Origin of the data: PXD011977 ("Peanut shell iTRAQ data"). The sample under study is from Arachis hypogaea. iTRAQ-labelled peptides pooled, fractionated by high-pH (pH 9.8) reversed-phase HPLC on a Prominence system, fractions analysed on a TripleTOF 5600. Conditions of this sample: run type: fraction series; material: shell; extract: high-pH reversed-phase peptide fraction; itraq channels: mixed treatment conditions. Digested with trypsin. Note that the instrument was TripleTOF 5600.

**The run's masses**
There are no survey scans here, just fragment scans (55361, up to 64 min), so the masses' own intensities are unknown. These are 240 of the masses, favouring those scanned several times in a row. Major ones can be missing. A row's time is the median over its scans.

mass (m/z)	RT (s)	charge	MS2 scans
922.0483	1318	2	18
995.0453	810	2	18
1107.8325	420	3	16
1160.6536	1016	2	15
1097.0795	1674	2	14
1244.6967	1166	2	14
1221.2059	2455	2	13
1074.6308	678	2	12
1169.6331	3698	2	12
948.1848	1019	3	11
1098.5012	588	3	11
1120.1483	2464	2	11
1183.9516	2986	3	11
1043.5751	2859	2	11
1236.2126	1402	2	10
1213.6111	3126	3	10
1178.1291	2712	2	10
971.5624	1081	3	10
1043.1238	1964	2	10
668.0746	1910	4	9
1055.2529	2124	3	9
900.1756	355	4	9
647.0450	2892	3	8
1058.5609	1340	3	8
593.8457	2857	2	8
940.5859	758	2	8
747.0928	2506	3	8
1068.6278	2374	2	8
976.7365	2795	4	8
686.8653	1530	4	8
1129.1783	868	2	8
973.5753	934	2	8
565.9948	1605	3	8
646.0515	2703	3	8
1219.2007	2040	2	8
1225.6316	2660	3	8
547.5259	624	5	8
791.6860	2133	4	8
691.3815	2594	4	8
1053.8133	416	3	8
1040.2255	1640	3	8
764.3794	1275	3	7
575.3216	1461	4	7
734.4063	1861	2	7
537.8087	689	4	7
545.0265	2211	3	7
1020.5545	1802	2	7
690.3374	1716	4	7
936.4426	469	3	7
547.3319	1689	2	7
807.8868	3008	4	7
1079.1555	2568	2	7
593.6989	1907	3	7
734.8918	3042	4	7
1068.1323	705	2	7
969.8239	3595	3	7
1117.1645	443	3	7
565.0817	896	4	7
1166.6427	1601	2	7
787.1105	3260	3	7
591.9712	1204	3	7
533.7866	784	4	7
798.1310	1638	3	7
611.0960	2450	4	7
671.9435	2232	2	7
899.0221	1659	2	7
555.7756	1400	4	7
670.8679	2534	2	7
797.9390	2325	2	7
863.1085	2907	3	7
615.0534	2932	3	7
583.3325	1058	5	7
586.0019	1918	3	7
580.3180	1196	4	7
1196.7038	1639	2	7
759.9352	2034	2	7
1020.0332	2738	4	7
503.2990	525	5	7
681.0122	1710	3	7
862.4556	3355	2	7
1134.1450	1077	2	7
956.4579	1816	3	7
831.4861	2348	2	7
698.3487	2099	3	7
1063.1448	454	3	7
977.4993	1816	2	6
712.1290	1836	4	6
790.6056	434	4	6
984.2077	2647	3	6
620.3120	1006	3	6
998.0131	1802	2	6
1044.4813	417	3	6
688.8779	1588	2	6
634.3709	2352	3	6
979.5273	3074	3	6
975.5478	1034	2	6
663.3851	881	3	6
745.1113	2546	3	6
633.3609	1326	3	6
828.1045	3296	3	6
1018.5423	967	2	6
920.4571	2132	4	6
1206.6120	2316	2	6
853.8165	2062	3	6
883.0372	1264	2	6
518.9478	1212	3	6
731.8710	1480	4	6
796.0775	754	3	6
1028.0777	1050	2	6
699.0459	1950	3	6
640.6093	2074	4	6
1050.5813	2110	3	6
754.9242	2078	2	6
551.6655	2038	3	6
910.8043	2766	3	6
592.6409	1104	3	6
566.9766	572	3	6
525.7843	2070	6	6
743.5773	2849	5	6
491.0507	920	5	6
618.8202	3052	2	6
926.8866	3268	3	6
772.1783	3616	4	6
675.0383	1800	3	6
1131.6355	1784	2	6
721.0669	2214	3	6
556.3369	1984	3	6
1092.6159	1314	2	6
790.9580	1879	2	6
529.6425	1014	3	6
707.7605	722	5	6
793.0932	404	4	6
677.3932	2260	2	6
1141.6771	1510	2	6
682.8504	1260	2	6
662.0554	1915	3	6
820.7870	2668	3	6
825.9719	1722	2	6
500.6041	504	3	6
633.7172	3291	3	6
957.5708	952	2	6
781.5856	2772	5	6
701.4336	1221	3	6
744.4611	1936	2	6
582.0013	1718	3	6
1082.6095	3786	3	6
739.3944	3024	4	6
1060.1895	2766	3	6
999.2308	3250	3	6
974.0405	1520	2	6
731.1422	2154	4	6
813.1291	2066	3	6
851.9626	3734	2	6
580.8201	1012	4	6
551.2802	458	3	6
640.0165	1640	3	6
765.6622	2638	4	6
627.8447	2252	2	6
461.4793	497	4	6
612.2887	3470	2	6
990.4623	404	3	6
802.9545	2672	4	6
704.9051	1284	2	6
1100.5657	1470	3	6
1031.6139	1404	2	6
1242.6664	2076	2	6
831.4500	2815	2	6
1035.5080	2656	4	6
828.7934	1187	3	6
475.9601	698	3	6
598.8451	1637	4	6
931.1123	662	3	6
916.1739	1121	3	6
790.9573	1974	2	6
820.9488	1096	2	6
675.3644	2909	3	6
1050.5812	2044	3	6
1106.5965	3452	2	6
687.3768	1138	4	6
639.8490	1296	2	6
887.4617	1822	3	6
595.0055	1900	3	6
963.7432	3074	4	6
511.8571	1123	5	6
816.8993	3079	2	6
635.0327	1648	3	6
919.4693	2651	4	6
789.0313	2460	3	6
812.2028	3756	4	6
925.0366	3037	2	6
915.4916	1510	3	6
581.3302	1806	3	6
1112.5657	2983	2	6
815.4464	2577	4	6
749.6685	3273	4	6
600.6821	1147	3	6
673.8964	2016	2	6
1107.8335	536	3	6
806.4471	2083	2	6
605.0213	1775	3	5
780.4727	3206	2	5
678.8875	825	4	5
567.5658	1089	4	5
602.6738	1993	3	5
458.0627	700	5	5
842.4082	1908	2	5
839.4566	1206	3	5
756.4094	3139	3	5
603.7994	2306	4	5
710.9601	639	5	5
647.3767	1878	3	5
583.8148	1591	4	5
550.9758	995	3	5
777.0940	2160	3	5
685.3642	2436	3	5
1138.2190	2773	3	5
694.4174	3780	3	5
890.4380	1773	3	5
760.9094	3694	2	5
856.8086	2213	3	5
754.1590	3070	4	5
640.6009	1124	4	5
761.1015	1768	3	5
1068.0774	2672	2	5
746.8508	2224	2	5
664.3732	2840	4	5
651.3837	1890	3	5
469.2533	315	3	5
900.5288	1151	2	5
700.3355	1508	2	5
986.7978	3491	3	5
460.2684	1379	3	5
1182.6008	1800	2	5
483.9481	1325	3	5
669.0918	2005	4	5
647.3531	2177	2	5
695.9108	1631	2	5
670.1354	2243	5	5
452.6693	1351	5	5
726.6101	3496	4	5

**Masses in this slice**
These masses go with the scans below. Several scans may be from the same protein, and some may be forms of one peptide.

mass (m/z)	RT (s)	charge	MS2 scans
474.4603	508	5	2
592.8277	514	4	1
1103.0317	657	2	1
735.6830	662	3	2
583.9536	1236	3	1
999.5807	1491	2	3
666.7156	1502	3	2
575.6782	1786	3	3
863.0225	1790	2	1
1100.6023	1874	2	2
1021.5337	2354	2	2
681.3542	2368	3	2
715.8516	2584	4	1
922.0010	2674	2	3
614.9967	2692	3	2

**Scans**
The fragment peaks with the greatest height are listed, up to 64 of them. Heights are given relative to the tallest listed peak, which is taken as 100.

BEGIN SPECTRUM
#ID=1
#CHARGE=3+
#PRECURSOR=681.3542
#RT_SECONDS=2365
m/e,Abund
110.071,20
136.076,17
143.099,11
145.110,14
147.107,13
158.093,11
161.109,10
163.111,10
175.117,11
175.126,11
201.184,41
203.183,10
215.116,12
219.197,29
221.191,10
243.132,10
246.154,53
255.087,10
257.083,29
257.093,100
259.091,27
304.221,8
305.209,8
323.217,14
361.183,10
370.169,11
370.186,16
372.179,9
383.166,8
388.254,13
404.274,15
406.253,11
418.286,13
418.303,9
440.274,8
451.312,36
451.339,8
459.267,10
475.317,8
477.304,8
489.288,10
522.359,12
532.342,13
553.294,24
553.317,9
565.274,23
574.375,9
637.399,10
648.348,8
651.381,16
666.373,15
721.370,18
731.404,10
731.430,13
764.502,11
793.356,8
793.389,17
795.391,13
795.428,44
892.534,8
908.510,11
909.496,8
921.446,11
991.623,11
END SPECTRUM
Ions assigned: 175.117 (y1), 246.154 (y2), 361.183 (y3), 565.274 (y5), 793.389 (y7), 921.446 (y8), 406.253 (b1), 553.294 (b2), 666.373 (b3), 795.428 (b4), 908.510 (b5), 158.093 (y1-NH3), 731.430 (b4-CH4SO)
Peptide: (itraq8)-TM(ox)LEIVNQLDGFDAR
Match probability: 99%
From: AAA+ ATPase domain-containing protein (Ahy_B02g057759, A0A445ACR5)

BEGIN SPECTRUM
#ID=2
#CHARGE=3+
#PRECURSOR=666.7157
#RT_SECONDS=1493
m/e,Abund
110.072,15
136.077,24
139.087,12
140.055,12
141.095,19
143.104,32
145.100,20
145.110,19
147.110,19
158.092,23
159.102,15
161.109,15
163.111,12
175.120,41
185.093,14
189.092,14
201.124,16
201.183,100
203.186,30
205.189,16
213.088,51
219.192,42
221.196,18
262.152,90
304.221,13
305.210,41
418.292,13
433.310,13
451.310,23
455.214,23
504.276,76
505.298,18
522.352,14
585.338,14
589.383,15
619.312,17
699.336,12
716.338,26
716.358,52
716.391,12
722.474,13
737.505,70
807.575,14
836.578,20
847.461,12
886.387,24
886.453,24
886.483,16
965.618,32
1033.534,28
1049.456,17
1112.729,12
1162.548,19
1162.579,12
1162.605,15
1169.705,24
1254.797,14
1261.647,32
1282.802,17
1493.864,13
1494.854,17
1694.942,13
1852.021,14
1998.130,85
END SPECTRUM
Ions assigned: 175.120 (y1), 262.152 (y2), 504.276 (y4), 619.312 (y5), 716.358 (y6), 886.453 (y8), 1033.534 (y9), 1162.579 (y10), 1261.647 (y11), 737.505 (b1), 836.578 (b2), 965.618 (b3), 1169.705 (b5), 1282.802 (b6), 1494.854 (b8), 158.092 (y1-NH3), 699.336 (y6-NH3), 1254.797 (a6), 455.214 (int. PDLE), 305.210 (whole tag)
Peptide: (itraq8)-K(itraq8)VEFGLPDLESR
Match probability: 99%
From: AAA+ ATPase domain-containing protein (Ahy_B02g057759, A0A445ACR5)

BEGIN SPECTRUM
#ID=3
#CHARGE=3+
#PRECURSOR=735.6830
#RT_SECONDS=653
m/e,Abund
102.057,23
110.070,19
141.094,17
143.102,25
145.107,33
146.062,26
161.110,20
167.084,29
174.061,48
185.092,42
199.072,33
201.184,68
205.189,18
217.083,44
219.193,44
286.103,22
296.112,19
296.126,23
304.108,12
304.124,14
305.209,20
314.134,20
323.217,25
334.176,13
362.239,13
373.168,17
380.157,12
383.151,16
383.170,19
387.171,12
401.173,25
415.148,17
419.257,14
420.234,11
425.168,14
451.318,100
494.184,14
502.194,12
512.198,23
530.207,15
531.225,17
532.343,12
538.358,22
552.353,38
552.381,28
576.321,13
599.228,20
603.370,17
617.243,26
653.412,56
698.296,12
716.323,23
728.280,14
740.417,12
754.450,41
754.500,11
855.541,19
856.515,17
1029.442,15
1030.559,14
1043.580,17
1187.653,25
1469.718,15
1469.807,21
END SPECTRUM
Ions assigned: 451.318 (y1), 653.412 (y3), 754.450 (y4), 1043.580 (y7), 1187.653 (y9), 174.061 (b1), 419.257 (y5-H2O(2+)), 146.062 (a1), 296.126 (int. EPS-H2O), 314.134 (int. EPS), 373.168 (int. ESVG), 530.207 (int. PSESE), 617.243 (int. PSESES)
Peptide: (ac)-MEPSESESVGSSTTTTTK(itraq8)
Match probability: 90%
From: C3H1-type domain-containing protein (Ahy_A03g014008, A0A445DWR0)

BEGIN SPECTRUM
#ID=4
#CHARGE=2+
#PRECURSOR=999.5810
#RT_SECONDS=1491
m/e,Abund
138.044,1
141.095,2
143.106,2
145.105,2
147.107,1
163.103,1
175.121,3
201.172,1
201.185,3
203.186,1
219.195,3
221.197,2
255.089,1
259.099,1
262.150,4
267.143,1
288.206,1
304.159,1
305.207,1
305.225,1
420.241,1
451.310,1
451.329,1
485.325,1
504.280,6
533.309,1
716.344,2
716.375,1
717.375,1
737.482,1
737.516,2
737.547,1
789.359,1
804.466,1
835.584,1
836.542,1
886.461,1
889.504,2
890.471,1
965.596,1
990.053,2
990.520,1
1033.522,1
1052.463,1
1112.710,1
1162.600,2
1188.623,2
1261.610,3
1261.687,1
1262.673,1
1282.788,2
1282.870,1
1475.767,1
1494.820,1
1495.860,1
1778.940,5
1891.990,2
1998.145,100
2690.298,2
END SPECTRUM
Same neutral mass as scan 2, in a different charge state and at about the same time. Recurring here: that scan's b1, b6, y1, y2, y4, y6, y8 and y9.
Ions assigned: 175.121 (y1), 262.150 (y2), 504.280 (y4), 716.344 (y6), 886.461 (y8), 1033.522 (y9), 737.516 (b1), 1112.710 (b4), 1282.788 (b6), 1998.145 (precursor)
Peptide: (itraq8)-K(itraq8)VEFGLPDLESR
Match probability: 90%
From: AAA+ ATPase domain-containing protein (Ahy_B02g057759, A0A445ACR5)

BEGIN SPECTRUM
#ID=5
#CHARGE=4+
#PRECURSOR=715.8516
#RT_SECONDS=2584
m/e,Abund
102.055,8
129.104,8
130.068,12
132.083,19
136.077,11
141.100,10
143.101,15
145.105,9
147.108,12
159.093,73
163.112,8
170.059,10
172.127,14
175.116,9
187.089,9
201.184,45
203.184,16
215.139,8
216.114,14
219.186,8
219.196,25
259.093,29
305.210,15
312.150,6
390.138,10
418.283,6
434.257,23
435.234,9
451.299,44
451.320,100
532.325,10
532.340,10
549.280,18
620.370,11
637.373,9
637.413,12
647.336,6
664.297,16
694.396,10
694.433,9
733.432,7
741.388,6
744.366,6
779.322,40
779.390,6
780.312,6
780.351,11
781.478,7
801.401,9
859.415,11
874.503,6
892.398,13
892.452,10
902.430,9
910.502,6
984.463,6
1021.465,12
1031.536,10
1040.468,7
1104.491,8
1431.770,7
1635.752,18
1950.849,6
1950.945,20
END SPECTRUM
Ions assigned: 451.320 (y1), 694.433 (y3), 910.502 (y5), 434.257 (b1), 549.280 (b2), 664.297 (b3), 779.322 (b4), 1021.465 (b6), 1635.752 (b11), 1950.945 (b14), 1040.468 (b15(2+)), 620.370 (y2-NH3), 1104.491 (b7-H2O), 859.415 (b12-NH3(2+)), 902.430 (b13-H2O(2+)), 215.139 (int. TL), 259.093 (int. EE), 102.055 (immonium E), 159.093 (immonium W)
Peptide: (itraq8)-EDDDLETLERDVSEESGWK(itraq8)
Match probability: 99%
From: Transmembrane 9 superfamily member (Ahy_A03g010695, A0A445DN75)

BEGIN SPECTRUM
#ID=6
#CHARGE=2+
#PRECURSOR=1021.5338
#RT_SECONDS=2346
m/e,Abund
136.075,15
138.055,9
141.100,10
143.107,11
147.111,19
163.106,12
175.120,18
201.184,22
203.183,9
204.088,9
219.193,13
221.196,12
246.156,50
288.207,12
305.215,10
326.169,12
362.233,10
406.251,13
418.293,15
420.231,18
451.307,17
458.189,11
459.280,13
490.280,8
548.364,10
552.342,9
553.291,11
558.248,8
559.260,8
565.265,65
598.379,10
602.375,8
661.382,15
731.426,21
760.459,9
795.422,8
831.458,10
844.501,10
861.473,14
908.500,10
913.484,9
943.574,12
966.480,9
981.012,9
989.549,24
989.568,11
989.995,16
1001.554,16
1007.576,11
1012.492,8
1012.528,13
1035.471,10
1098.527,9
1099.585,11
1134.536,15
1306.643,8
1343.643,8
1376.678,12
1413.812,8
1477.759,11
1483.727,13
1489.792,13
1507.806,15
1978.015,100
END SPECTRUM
The same neutral mass as scan 1, in a different charge state and at about the same time. Recurring here: that scan's b2, b4, b5, y1, y2 and y5.
Ions assigned: 175.120 (y1), 246.156 (y2), 565.265 (y5), 1035.471 (y9), 1134.536 (y10), 1376.678 (y12), 1489.792 (y13), 553.291 (b2), 795.422 (b4), 908.500 (b5), 1007.576 (b6), 1477.759 (b10), 559.260 (y10-NH3(2+)), 602.375 (b3-CH4SO), 844.501 (b5-CH4SO), 943.574 (b6-CH4SO), 989.568 (b6-H2O), 1012.528 (precursor-H2O(2+))
Peptide: (itraq8)-TM(ox)LEIVNQLDGFDAR
Match probability: 99%
From: AAA+ ATPase domain-containing protein (Ahy_B02g057759, A0A445ACR5)

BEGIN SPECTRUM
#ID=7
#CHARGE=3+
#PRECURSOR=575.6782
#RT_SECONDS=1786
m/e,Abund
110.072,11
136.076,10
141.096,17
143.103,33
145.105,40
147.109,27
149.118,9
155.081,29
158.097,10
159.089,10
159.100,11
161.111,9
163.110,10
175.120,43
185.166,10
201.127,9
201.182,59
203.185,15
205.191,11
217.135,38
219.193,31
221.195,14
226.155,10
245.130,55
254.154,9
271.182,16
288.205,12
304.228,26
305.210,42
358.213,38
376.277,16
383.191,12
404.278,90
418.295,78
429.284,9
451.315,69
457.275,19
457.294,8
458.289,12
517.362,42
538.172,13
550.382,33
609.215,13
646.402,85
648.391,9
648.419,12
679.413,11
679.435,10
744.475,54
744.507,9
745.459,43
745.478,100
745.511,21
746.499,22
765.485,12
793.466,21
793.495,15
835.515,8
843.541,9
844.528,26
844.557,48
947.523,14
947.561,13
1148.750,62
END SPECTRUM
Ions assigned: 451.315 (y1), 550.382 (y2), 679.435 (y3), 835.515 (y5), 418.295 (b1), 517.362 (b2), 646.402 (b3), 793.466 (b4), 947.561 (b6), 383.191 (int. PGVE), 305.210 (whole tag)
Peptide: (itraq8)-LVEFPGVEVK(itraq8)
Match probability: 99%
From: Enoyl-[acyl-carrier-protein] reductase, mitochondrial (Ahy_A08g039246, A0A445BVQ2)

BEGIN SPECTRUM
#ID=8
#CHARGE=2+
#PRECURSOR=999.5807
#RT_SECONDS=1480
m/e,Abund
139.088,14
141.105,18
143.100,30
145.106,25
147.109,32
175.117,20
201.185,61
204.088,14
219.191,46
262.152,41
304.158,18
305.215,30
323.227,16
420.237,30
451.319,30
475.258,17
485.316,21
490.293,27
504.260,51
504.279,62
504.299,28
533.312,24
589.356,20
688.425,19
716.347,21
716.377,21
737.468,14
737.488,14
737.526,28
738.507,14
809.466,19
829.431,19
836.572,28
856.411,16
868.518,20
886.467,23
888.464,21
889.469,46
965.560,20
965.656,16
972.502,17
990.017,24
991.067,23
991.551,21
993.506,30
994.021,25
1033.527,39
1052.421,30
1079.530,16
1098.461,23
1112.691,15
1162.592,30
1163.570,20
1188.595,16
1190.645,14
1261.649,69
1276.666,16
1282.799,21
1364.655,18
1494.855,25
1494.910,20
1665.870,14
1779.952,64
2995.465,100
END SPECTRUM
The same precursor as scan 4 and at about the same time. The peaks in common include scan 4's b4, b6, y1, y2, y4, y6, y8 and y9.
Ions assigned: 175.117 (y1), 262.152 (y2), 504.279 (y4), 716.347 (y6), 829.431 (y7), 886.467 (y8), 1033.527 (y9), 1162.592 (y10), 1261.649 (y11), 737.526 (b1), 836.572 (b2), 1112.691 (b4), 1282.799 (b6), 1494.855 (b8), 991.067 (precursor-NH3(2+)), 305.215 (whole tag)
Peptide: (itraq8)-K(itraq8)VEFGLPDLESR
Match probability: 99%
From: AAA+ ATPase domain-containing protein (Ahy_B02g057759, A0A445ACR5)

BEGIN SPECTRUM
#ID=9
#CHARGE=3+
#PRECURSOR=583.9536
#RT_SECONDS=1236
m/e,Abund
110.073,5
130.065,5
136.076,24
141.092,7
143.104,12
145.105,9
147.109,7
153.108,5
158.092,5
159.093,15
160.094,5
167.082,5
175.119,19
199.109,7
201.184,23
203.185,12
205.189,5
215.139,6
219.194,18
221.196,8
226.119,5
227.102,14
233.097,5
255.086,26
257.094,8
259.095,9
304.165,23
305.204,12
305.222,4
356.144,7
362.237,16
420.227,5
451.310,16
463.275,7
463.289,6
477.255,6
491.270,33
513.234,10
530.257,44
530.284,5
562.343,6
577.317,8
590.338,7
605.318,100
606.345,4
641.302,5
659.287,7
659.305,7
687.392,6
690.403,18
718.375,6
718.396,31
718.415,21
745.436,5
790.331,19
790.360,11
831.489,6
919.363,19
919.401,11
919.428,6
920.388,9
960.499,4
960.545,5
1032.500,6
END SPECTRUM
Ions assigned: 175.119 (y1), 304.165 (y2), 530.257 (y4), 659.305 (y5), 790.331 (y6), 919.401 (y7), 362.237 (b1), 491.270 (b2), 605.318 (b3), 718.396 (b4), 831.489 (b5), 960.545 (b6), 158.092 (y1-NH3), 513.234 (y4-NH3), 641.302 (y5-H2O), 463.275 (a2), 577.317 (a3), 199.109 (int. EP-CO), 227.102 (int. EP), 259.095 (int. EE), 356.144 (int. EPE)
Peptide: (itraq8)-GENLLEMEPEER
Match probability: 99%
From: ABC transporter domain-containing protein (Ahy_B03g064546, A0A444ZZT3)

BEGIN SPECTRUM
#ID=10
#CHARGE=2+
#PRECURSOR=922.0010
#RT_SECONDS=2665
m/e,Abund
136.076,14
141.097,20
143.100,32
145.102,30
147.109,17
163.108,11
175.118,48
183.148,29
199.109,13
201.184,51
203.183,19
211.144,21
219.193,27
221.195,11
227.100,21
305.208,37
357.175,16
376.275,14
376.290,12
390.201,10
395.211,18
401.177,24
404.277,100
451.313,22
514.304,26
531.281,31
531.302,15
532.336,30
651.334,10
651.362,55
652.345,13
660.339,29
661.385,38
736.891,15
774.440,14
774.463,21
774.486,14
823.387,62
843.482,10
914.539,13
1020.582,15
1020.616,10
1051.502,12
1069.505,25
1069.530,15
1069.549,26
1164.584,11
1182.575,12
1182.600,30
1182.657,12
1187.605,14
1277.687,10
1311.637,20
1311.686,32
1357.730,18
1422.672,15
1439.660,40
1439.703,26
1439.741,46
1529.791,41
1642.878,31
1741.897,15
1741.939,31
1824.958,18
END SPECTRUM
Ions assigned: 175.118 (y1), 531.281 (y4), 660.339 (y5), 823.387 (y6), 1069.530 (y8), 1182.600 (y9), 1311.637 (y10), 1439.703 (y11), 404.277 (b1), 532.336 (b2), 661.385 (b3), 774.463 (b4), 1020.616 (b6), 401.177 (y3-NH3), 1051.502 (y8-H2O), 1164.584 (y9-H2O), 1422.672 (y11-NH3), 376.290 (a1), 357.175 (int. EIN), 390.201 (int. ELF), 136.076 (immonium Y), 305.208 (whole tag)
Peptide: (itraq8)-VQELFVYEINER
Match probability: 99%
From: allene-oxide cyclase (Ahy_B05g076496, A0A444Z3D7)

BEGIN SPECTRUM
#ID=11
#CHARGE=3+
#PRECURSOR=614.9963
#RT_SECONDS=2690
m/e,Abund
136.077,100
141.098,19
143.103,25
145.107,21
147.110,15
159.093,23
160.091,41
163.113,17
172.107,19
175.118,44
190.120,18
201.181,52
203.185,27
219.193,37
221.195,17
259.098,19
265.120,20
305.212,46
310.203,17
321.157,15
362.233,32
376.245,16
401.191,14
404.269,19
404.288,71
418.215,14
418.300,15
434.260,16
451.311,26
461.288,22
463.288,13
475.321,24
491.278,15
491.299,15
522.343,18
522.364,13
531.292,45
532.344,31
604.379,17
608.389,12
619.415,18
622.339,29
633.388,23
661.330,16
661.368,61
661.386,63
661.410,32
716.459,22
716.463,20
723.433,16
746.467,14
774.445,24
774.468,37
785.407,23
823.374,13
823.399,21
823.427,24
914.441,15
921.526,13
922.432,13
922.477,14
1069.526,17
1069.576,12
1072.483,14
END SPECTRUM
The same neutral mass as scan 10, in a different charge state and at about the same time. Shared peaks include that scan's b1, b2, b3, b4, y1, y4, y6 and y8.
Ions assigned: 175.118 (y1), 531.292 (y4), 823.399 (y6), 922.477 (y7), 1069.526 (y8), 404.288 (b1), 532.344 (b2), 661.386 (b3), 774.468 (b4), 921.526 (b5), 633.388 (a3), 136.077 (immonium Y), 305.212 (whole tag)
Peptide: (itraq8)-VQELFVYEINER
Match probability: 99%
From: allene-oxide cyclase (Ahy_B05g076496, A0A444Z3D7)

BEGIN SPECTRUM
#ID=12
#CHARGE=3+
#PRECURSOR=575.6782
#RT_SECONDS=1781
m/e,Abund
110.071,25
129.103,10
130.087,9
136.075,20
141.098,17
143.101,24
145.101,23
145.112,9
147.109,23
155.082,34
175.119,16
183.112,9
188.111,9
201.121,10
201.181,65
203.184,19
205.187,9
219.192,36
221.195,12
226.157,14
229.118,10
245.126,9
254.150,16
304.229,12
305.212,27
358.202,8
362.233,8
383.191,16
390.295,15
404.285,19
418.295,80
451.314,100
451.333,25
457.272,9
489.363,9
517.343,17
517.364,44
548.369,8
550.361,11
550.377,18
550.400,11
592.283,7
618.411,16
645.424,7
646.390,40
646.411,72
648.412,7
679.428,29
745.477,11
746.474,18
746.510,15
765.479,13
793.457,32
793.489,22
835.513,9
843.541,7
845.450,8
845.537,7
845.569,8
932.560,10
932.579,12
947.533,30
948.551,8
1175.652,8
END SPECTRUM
Same precursor as scan 7 and at about the same time. Shared peaks include that scan's b1, b2, b3, y1, y2, y3 and y5.
Ions assigned: 451.314 (y1), 550.377 (y2), 679.428 (y3), 835.513 (y5), 932.579 (y6), 418.295 (b1), 517.364 (b2), 646.411 (b3), 793.489 (b4), 947.533 (b6), 1175.652 (b8), 390.295 (a1), 489.363 (a2), 618.411 (a3), 765.479 (a4), 254.150 (int. PGV), 383.191 (int. PGVE), 305.212 (whole tag)
Peptide: (itraq8)-LVEFPGVEVK(itraq8)
Match probability: 99%
From: Enoyl-[acyl-carrier-protein] reductase, mitochondrial (Ahy_A08g039246, A0A445BVQ2)

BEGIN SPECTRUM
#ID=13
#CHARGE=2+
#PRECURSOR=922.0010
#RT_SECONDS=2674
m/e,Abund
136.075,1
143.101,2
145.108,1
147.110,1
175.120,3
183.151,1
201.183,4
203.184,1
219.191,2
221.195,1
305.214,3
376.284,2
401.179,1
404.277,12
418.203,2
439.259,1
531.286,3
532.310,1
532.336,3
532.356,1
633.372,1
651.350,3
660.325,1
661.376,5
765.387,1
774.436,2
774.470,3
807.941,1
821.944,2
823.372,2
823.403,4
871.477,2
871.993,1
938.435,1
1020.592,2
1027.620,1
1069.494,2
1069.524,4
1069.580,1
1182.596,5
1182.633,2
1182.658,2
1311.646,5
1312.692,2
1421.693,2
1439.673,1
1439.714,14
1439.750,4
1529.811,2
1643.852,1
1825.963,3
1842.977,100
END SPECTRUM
The same precursor as scan 10 and at about the same time. The peaks in common include scan 10's b4, y1, y4, y5, y6, y8, y10 and y11.
Ions assigned: 175.120 (y1), 418.203 (y3), 531.286 (y4), 660.325 (y5), 823.403 (y6), 1069.524 (y8), 1182.633 (y9), 1311.646 (y10), 1439.714 (y11), 404.277 (b1), 532.336 (b2), 661.376 (b3), 774.470 (b4), 1020.592 (b6), 1312.692 (b8), 401.179 (y3-NH3), 1421.693 (y11-H2O), 376.284 (a1), 633.372 (a3), 1842.977 (precursor), 136.075 (immonium Y), 305.214 (whole tag)
Peptide: (itraq8)-VQELFVYEINER
Match probability: 99%
From: allene-oxide cyclase (Ahy_B05g076496, A0A444Z3D7)

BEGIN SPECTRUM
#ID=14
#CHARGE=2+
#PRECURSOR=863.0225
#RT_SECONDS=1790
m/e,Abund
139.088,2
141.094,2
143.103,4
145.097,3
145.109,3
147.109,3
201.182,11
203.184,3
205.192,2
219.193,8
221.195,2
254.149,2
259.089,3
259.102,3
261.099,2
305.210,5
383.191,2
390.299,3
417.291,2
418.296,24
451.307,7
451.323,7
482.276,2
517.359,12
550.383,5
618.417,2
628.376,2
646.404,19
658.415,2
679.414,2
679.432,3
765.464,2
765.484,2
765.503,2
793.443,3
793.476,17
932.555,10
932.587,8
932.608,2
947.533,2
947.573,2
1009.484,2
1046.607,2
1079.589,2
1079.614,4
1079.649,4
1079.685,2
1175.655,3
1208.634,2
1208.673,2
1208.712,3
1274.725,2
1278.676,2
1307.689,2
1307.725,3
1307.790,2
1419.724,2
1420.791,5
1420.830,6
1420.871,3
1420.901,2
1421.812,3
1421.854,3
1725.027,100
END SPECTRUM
Same neutral mass as scan 7, in a different charge state and at about the same time. Recurring here: that scan's b1, b2, b3, b4, y1, y2 and y3.
Ions assigned: 451.323 (y1), 550.383 (y2), 679.432 (y3), 932.587 (y6), 1079.649 (y7), 1208.673 (y8), 418.296 (b1), 517.359 (b2), 646.404 (b3), 793.476 (b4), 947.533 (b6), 1046.607 (b7), 1175.655 (b8), 1274.725 (b9), 390.299 (a1), 618.417 (a3), 1725.027 (precursor), 254.149 (int. PGV), 383.191 (int. PGVE), 305.210 (whole tag)
Peptide: (itraq8)-LVEFPGVEVK(itraq8)
Match probability: 99%
From: Enoyl-[acyl-carrier-protein] reductase, mitochondrial (Ahy_A08g039246, A0A445BVQ2)

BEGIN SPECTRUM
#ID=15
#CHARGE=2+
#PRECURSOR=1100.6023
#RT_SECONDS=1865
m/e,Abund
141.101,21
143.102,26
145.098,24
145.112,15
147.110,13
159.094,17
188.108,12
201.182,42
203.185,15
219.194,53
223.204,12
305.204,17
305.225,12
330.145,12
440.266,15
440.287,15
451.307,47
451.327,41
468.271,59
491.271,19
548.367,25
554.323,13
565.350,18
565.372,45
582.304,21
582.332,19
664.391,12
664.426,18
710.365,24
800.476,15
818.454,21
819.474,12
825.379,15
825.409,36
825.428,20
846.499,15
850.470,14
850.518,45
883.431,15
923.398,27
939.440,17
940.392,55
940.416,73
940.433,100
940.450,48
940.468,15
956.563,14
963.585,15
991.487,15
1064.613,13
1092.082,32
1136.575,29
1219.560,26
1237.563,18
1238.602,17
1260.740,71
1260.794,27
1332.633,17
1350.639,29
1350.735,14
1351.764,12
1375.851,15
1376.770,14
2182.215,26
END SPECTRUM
Ions assigned: 451.307 (y1), 565.350 (y2), 664.426 (y3), 850.518 (y4), 963.585 (y5), 1064.613 (y6), 1260.740 (y8), 468.271 (b1), 582.304 (b2), 710.365 (b3), 825.409 (b4), 940.433 (b5), 1136.575 (b7), 923.398 (b5-NH3), 1219.560 (b8-H2O), 440.287 (a1), 554.323 (a2), 1092.082 (precursor-NH3(2+)), 159.094 (immonium W)
Peptide: (itraq8)-YNQDDPVTLWVNK(itraq8)
Match probability: 99%
From: a variant or close relative of Transmembrane 9 superfamily member (Ahy_A03g010695, A0A445DN75)

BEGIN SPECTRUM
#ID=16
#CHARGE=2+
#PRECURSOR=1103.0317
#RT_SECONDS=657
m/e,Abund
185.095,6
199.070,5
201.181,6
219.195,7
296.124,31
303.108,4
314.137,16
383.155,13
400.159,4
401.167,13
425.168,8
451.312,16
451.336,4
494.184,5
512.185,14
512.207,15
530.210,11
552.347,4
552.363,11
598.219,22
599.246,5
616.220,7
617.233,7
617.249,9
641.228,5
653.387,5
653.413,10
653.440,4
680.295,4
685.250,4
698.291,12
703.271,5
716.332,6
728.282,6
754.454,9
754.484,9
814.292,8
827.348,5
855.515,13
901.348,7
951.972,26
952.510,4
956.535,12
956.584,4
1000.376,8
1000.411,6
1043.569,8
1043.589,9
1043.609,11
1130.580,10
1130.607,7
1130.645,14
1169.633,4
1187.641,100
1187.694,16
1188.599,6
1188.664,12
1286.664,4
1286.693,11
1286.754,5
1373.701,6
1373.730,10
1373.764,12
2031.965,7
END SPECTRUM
The same neutral mass as scan 3, at another charge and at about the same time. Recurring here: that scan's y1, y3, y4, y7 and y9.
Ions assigned: 451.312 (y1), 552.363 (y2), 653.413 (y3), 754.454 (y4), 855.515 (y5), 1043.589 (y7), 1130.607 (y8), 1187.641 (y9), 1286.693 (y10), 1373.730 (y11), 951.972 (y16(2+)), 2031.965 (y17), 400.159 (b3), 616.220 (b5), 703.271 (b6), 1169.633 (y9-H2O), 598.219 (b5-H2O), 685.250 (b6-H2O), 814.292 (b7-H2O), 1000.376 (b9-H2O), 401.167 (int. PSES), 530.210 (int. PSESE)
Peptide: (ac)-MEPSESESVGSSTTTTTK(itraq8)
Match probability: 99%
From: C3H1-type domain-containing protein (Ahy_A03g014008, A0A445DWR0)

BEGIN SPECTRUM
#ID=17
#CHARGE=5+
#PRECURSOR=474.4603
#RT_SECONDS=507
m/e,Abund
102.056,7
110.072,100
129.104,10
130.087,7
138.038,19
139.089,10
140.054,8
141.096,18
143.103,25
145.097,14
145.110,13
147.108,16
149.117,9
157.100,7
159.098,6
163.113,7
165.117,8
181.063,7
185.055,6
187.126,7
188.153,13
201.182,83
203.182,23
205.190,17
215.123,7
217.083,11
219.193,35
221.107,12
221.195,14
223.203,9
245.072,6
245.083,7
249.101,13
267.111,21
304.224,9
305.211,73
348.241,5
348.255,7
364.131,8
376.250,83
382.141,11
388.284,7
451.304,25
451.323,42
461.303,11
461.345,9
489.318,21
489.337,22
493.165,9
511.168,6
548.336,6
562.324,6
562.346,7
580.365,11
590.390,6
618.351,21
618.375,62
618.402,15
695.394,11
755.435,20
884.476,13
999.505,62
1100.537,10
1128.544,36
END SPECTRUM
Ions assigned: 451.323 (y1), 580.365 (y2), 695.394 (y3), 376.250 (b1), 489.337 (b2), 618.375 (b3), 755.435 (b4), 884.476 (b5), 999.505 (b6), 1128.544 (b7), 562.346 (y2-H2O), 348.255 (a1), 461.345 (a2), 590.390 (a3), 267.111 (int. EH), 548.336 (int. K(itraq8)D), 102.056 (immonium E), 110.072 (immonium H), 305.211 (whole tag)
Peptide: (itraq8)-AIEHEDELK(itraq8)DEK(itraq8)
Match probability: 99%
From: AAA+ ATPase domain-containing protein (Ahy_B02g057759, A0A445ACR5)

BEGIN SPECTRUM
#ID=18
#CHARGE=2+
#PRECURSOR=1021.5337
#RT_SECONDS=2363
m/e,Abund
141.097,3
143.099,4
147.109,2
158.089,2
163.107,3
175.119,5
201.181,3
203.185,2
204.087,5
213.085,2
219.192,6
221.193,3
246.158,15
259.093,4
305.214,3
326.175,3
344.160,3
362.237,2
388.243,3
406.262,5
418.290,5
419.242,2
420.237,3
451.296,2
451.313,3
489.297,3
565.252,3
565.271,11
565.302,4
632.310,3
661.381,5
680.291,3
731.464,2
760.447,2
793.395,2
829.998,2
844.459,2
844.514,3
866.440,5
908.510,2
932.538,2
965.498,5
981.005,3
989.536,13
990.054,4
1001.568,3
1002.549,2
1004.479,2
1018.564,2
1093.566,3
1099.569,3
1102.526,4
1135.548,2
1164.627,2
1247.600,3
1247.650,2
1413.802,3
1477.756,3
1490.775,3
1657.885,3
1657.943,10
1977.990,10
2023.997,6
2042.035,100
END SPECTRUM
The same precursor as scan 6 and at about the same time. Shared peaks include scan 6's b5, y1, y2 and y5.
Ions assigned: 175.119 (y1), 246.158 (y2), 565.271 (y5), 680.291 (y6), 793.395 (y7), 1247.650 (y11), 406.262 (b1), 908.510 (b5), 344.160 (y3-NH3), 489.297 (b2-CH4SO), 844.514 (b5-CH4SO), 1413.802 (b10-CH4SO), 989.536 (precursor-CH4SO(2+)), 305.214 (whole tag)
Peptide: (itraq8)-TM(ox)LEIVNQLDGFDAR
Match probability: 90%
From: AAA+ ATPase domain-containing protein (Ahy_B02g057759, A0A445ACR5)

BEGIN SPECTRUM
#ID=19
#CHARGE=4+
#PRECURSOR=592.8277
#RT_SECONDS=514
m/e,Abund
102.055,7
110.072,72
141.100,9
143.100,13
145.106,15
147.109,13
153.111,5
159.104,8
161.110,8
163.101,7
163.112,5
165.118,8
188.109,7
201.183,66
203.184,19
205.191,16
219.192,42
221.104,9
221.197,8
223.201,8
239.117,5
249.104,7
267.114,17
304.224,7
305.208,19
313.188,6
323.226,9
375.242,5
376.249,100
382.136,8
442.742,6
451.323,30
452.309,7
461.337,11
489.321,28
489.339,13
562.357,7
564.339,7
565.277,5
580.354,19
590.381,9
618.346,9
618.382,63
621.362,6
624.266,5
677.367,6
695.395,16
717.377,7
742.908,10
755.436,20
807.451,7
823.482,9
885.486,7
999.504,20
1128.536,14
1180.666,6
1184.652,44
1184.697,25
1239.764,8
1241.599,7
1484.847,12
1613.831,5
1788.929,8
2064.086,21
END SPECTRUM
The same neutral mass as scan 17, in a different charge state and at about the same time. The peaks in common include scan 17's b2, b3, b4, b6, b7, y1, y2 and y3.
Ions assigned: 451.323 (y1), 580.354 (y2), 695.395 (y3), 564.339 (y4(2+)), 1484.847 (y7), 807.451 (y8(2+)), 376.249 (b1), 489.339 (b2), 618.382 (b3), 755.436 (b4), 442.742 (b5(2+)), 999.504 (b6), 1128.536 (b7), 1788.929 (b10), 562.357 (y2-H2O), 677.367 (y3-H2O), 461.337 (a2), 590.381 (a3), 1184.652 (precursor(2+)), 382.136 (int. HED), 102.055 (immonium E), 110.072 (immonium H)
Peptide: (itraq8)-AIEHEDELK(itraq8)DEK(itraq8)
Match probability: 99%
From: AAA+ ATPase domain-containing protein (Ahy_B02g057759, A0A445ACR5)

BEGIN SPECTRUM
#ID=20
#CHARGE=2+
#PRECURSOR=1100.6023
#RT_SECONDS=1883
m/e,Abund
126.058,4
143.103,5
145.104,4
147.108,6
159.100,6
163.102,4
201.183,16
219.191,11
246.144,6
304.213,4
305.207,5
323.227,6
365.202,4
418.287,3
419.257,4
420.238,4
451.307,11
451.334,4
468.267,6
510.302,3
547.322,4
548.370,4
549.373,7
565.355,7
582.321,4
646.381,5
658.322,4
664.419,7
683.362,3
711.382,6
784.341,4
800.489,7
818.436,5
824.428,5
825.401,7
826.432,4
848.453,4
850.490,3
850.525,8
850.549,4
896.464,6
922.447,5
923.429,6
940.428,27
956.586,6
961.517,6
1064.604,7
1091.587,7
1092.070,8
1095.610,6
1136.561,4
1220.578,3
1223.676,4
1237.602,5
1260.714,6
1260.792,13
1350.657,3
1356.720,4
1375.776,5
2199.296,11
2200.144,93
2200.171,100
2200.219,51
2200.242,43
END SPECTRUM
The same precursor as scan 15 and at about the same time. Shared peaks include that scan's b1, b4, b5, b7, y2, y3 and y4.
Ions assigned: 565.355 (y2), 664.419 (y3), 850.525 (y4), 1375.776 (y9), 468.267 (b1), 582.321 (b2), 825.401 (b4), 940.428 (b5), 1136.561 (b7), 1237.602 (b8), 1220.578 (b8-NH3), 1091.587 (precursor-H2O(2+)), 1092.070 (precursor-NH3(2+)), 2200.171 (precursor)
Peptide: (itraq8)-YNQDDPVTLWVNK(itraq8)
Match probability: 99%
From: a variant or close relative of Transmembrane 9 superfamily member (Ahy_A03g010695, A0A445DN75)

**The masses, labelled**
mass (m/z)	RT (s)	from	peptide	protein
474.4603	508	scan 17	(itraq8)-AIEHEDELK(itraq8)DEK(itraq8)	AAA+ ATPase domain-containing protein (A0A445ACR5)
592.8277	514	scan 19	(itraq8)-AIEHEDELK(itraq8)DEK(itraq8)	AAA+ ATPase domain-containing protein (A0A445ACR5)
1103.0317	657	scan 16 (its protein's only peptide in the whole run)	(ac)-MEPSESESVGSSTTTTTK(itraq8)	C3H1-type domain-containing protein (A0A445DWR0) (rests on one peptide)
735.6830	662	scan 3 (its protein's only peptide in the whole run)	(ac)-MEPSESESVGSSTTTTTK(itraq8)	C3H1-type domain-containing protein (A0A445DWR0) (rests on one peptide)
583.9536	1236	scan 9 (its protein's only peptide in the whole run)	(itraq8)-GENLLEMEPEER	ABC transporter domain-containing protein (A0A444ZZT3) (rests on one peptide)
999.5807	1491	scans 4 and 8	(itraq8)-K(itraq8)VEFGLPDLESR	AAA+ ATPase domain-containing protein (A0A445ACR5)
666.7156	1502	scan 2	(itraq8)-K(itraq8)VEFGLPDLESR	AAA+ ATPase domain-containing protein (A0A445ACR5)
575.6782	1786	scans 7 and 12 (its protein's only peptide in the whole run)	(itraq8)-LVEFPGVEVK(itraq8)	Enoyl-[acyl-carrier-protein] reductase, mitochondrial (A0A445BVQ2) (rests on one peptide)
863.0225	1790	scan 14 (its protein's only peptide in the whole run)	(itraq8)-LVEFPGVEVK(itraq8)	Enoyl-[acyl-carrier-protein] reductase, mitochondrial (A0A445BVQ2) (rests on one peptide)
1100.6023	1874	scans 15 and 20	(itraq8)-YNQDDPVTLWVNK(itraq8)	a variant or close relative of Transmembrane 9 superfamily member (A0A445DN75)
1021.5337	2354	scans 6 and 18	(itraq8)-TM(ox)LEIVNQLDGFDAR	AAA+ ATPase domain-containing protein (A0A445ACR5)
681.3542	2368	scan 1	(itraq8)-TM(ox)LEIVNQLDGFDAR	AAA+ ATPase domain-containing protein (A0A445ACR5)
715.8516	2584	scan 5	(itraq8)-EDDDLETLERDVSEESGWK(itraq8)	Transmembrane 9 superfamily member (A0A445DN75)
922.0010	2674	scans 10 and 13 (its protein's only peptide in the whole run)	(itraq8)-VQELFVYEINER	allene-oxide cyclase (A0A444Z3D7) (rests on one peptide)
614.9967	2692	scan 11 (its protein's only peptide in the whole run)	(itraq8)-VQELFVYEINER	allene-oxide cyclase (A0A444Z3D7) (rests on one peptide)

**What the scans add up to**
- Scans 1, 2, 4, 6, 8, 17, 18 and 19: 3 peptides of AAA+ ATPase domain-containing protein (Ahy_B02g057759, A0A445ACR5). These scans cover residues 42-53, 331-345 and 373-384 of its 466 residues.
- Scans 5, 15 and 20: 2 peptides of Transmembrane 9 superfamily member (Ahy_A03g010695, A0A445DN75) or of its close relatives.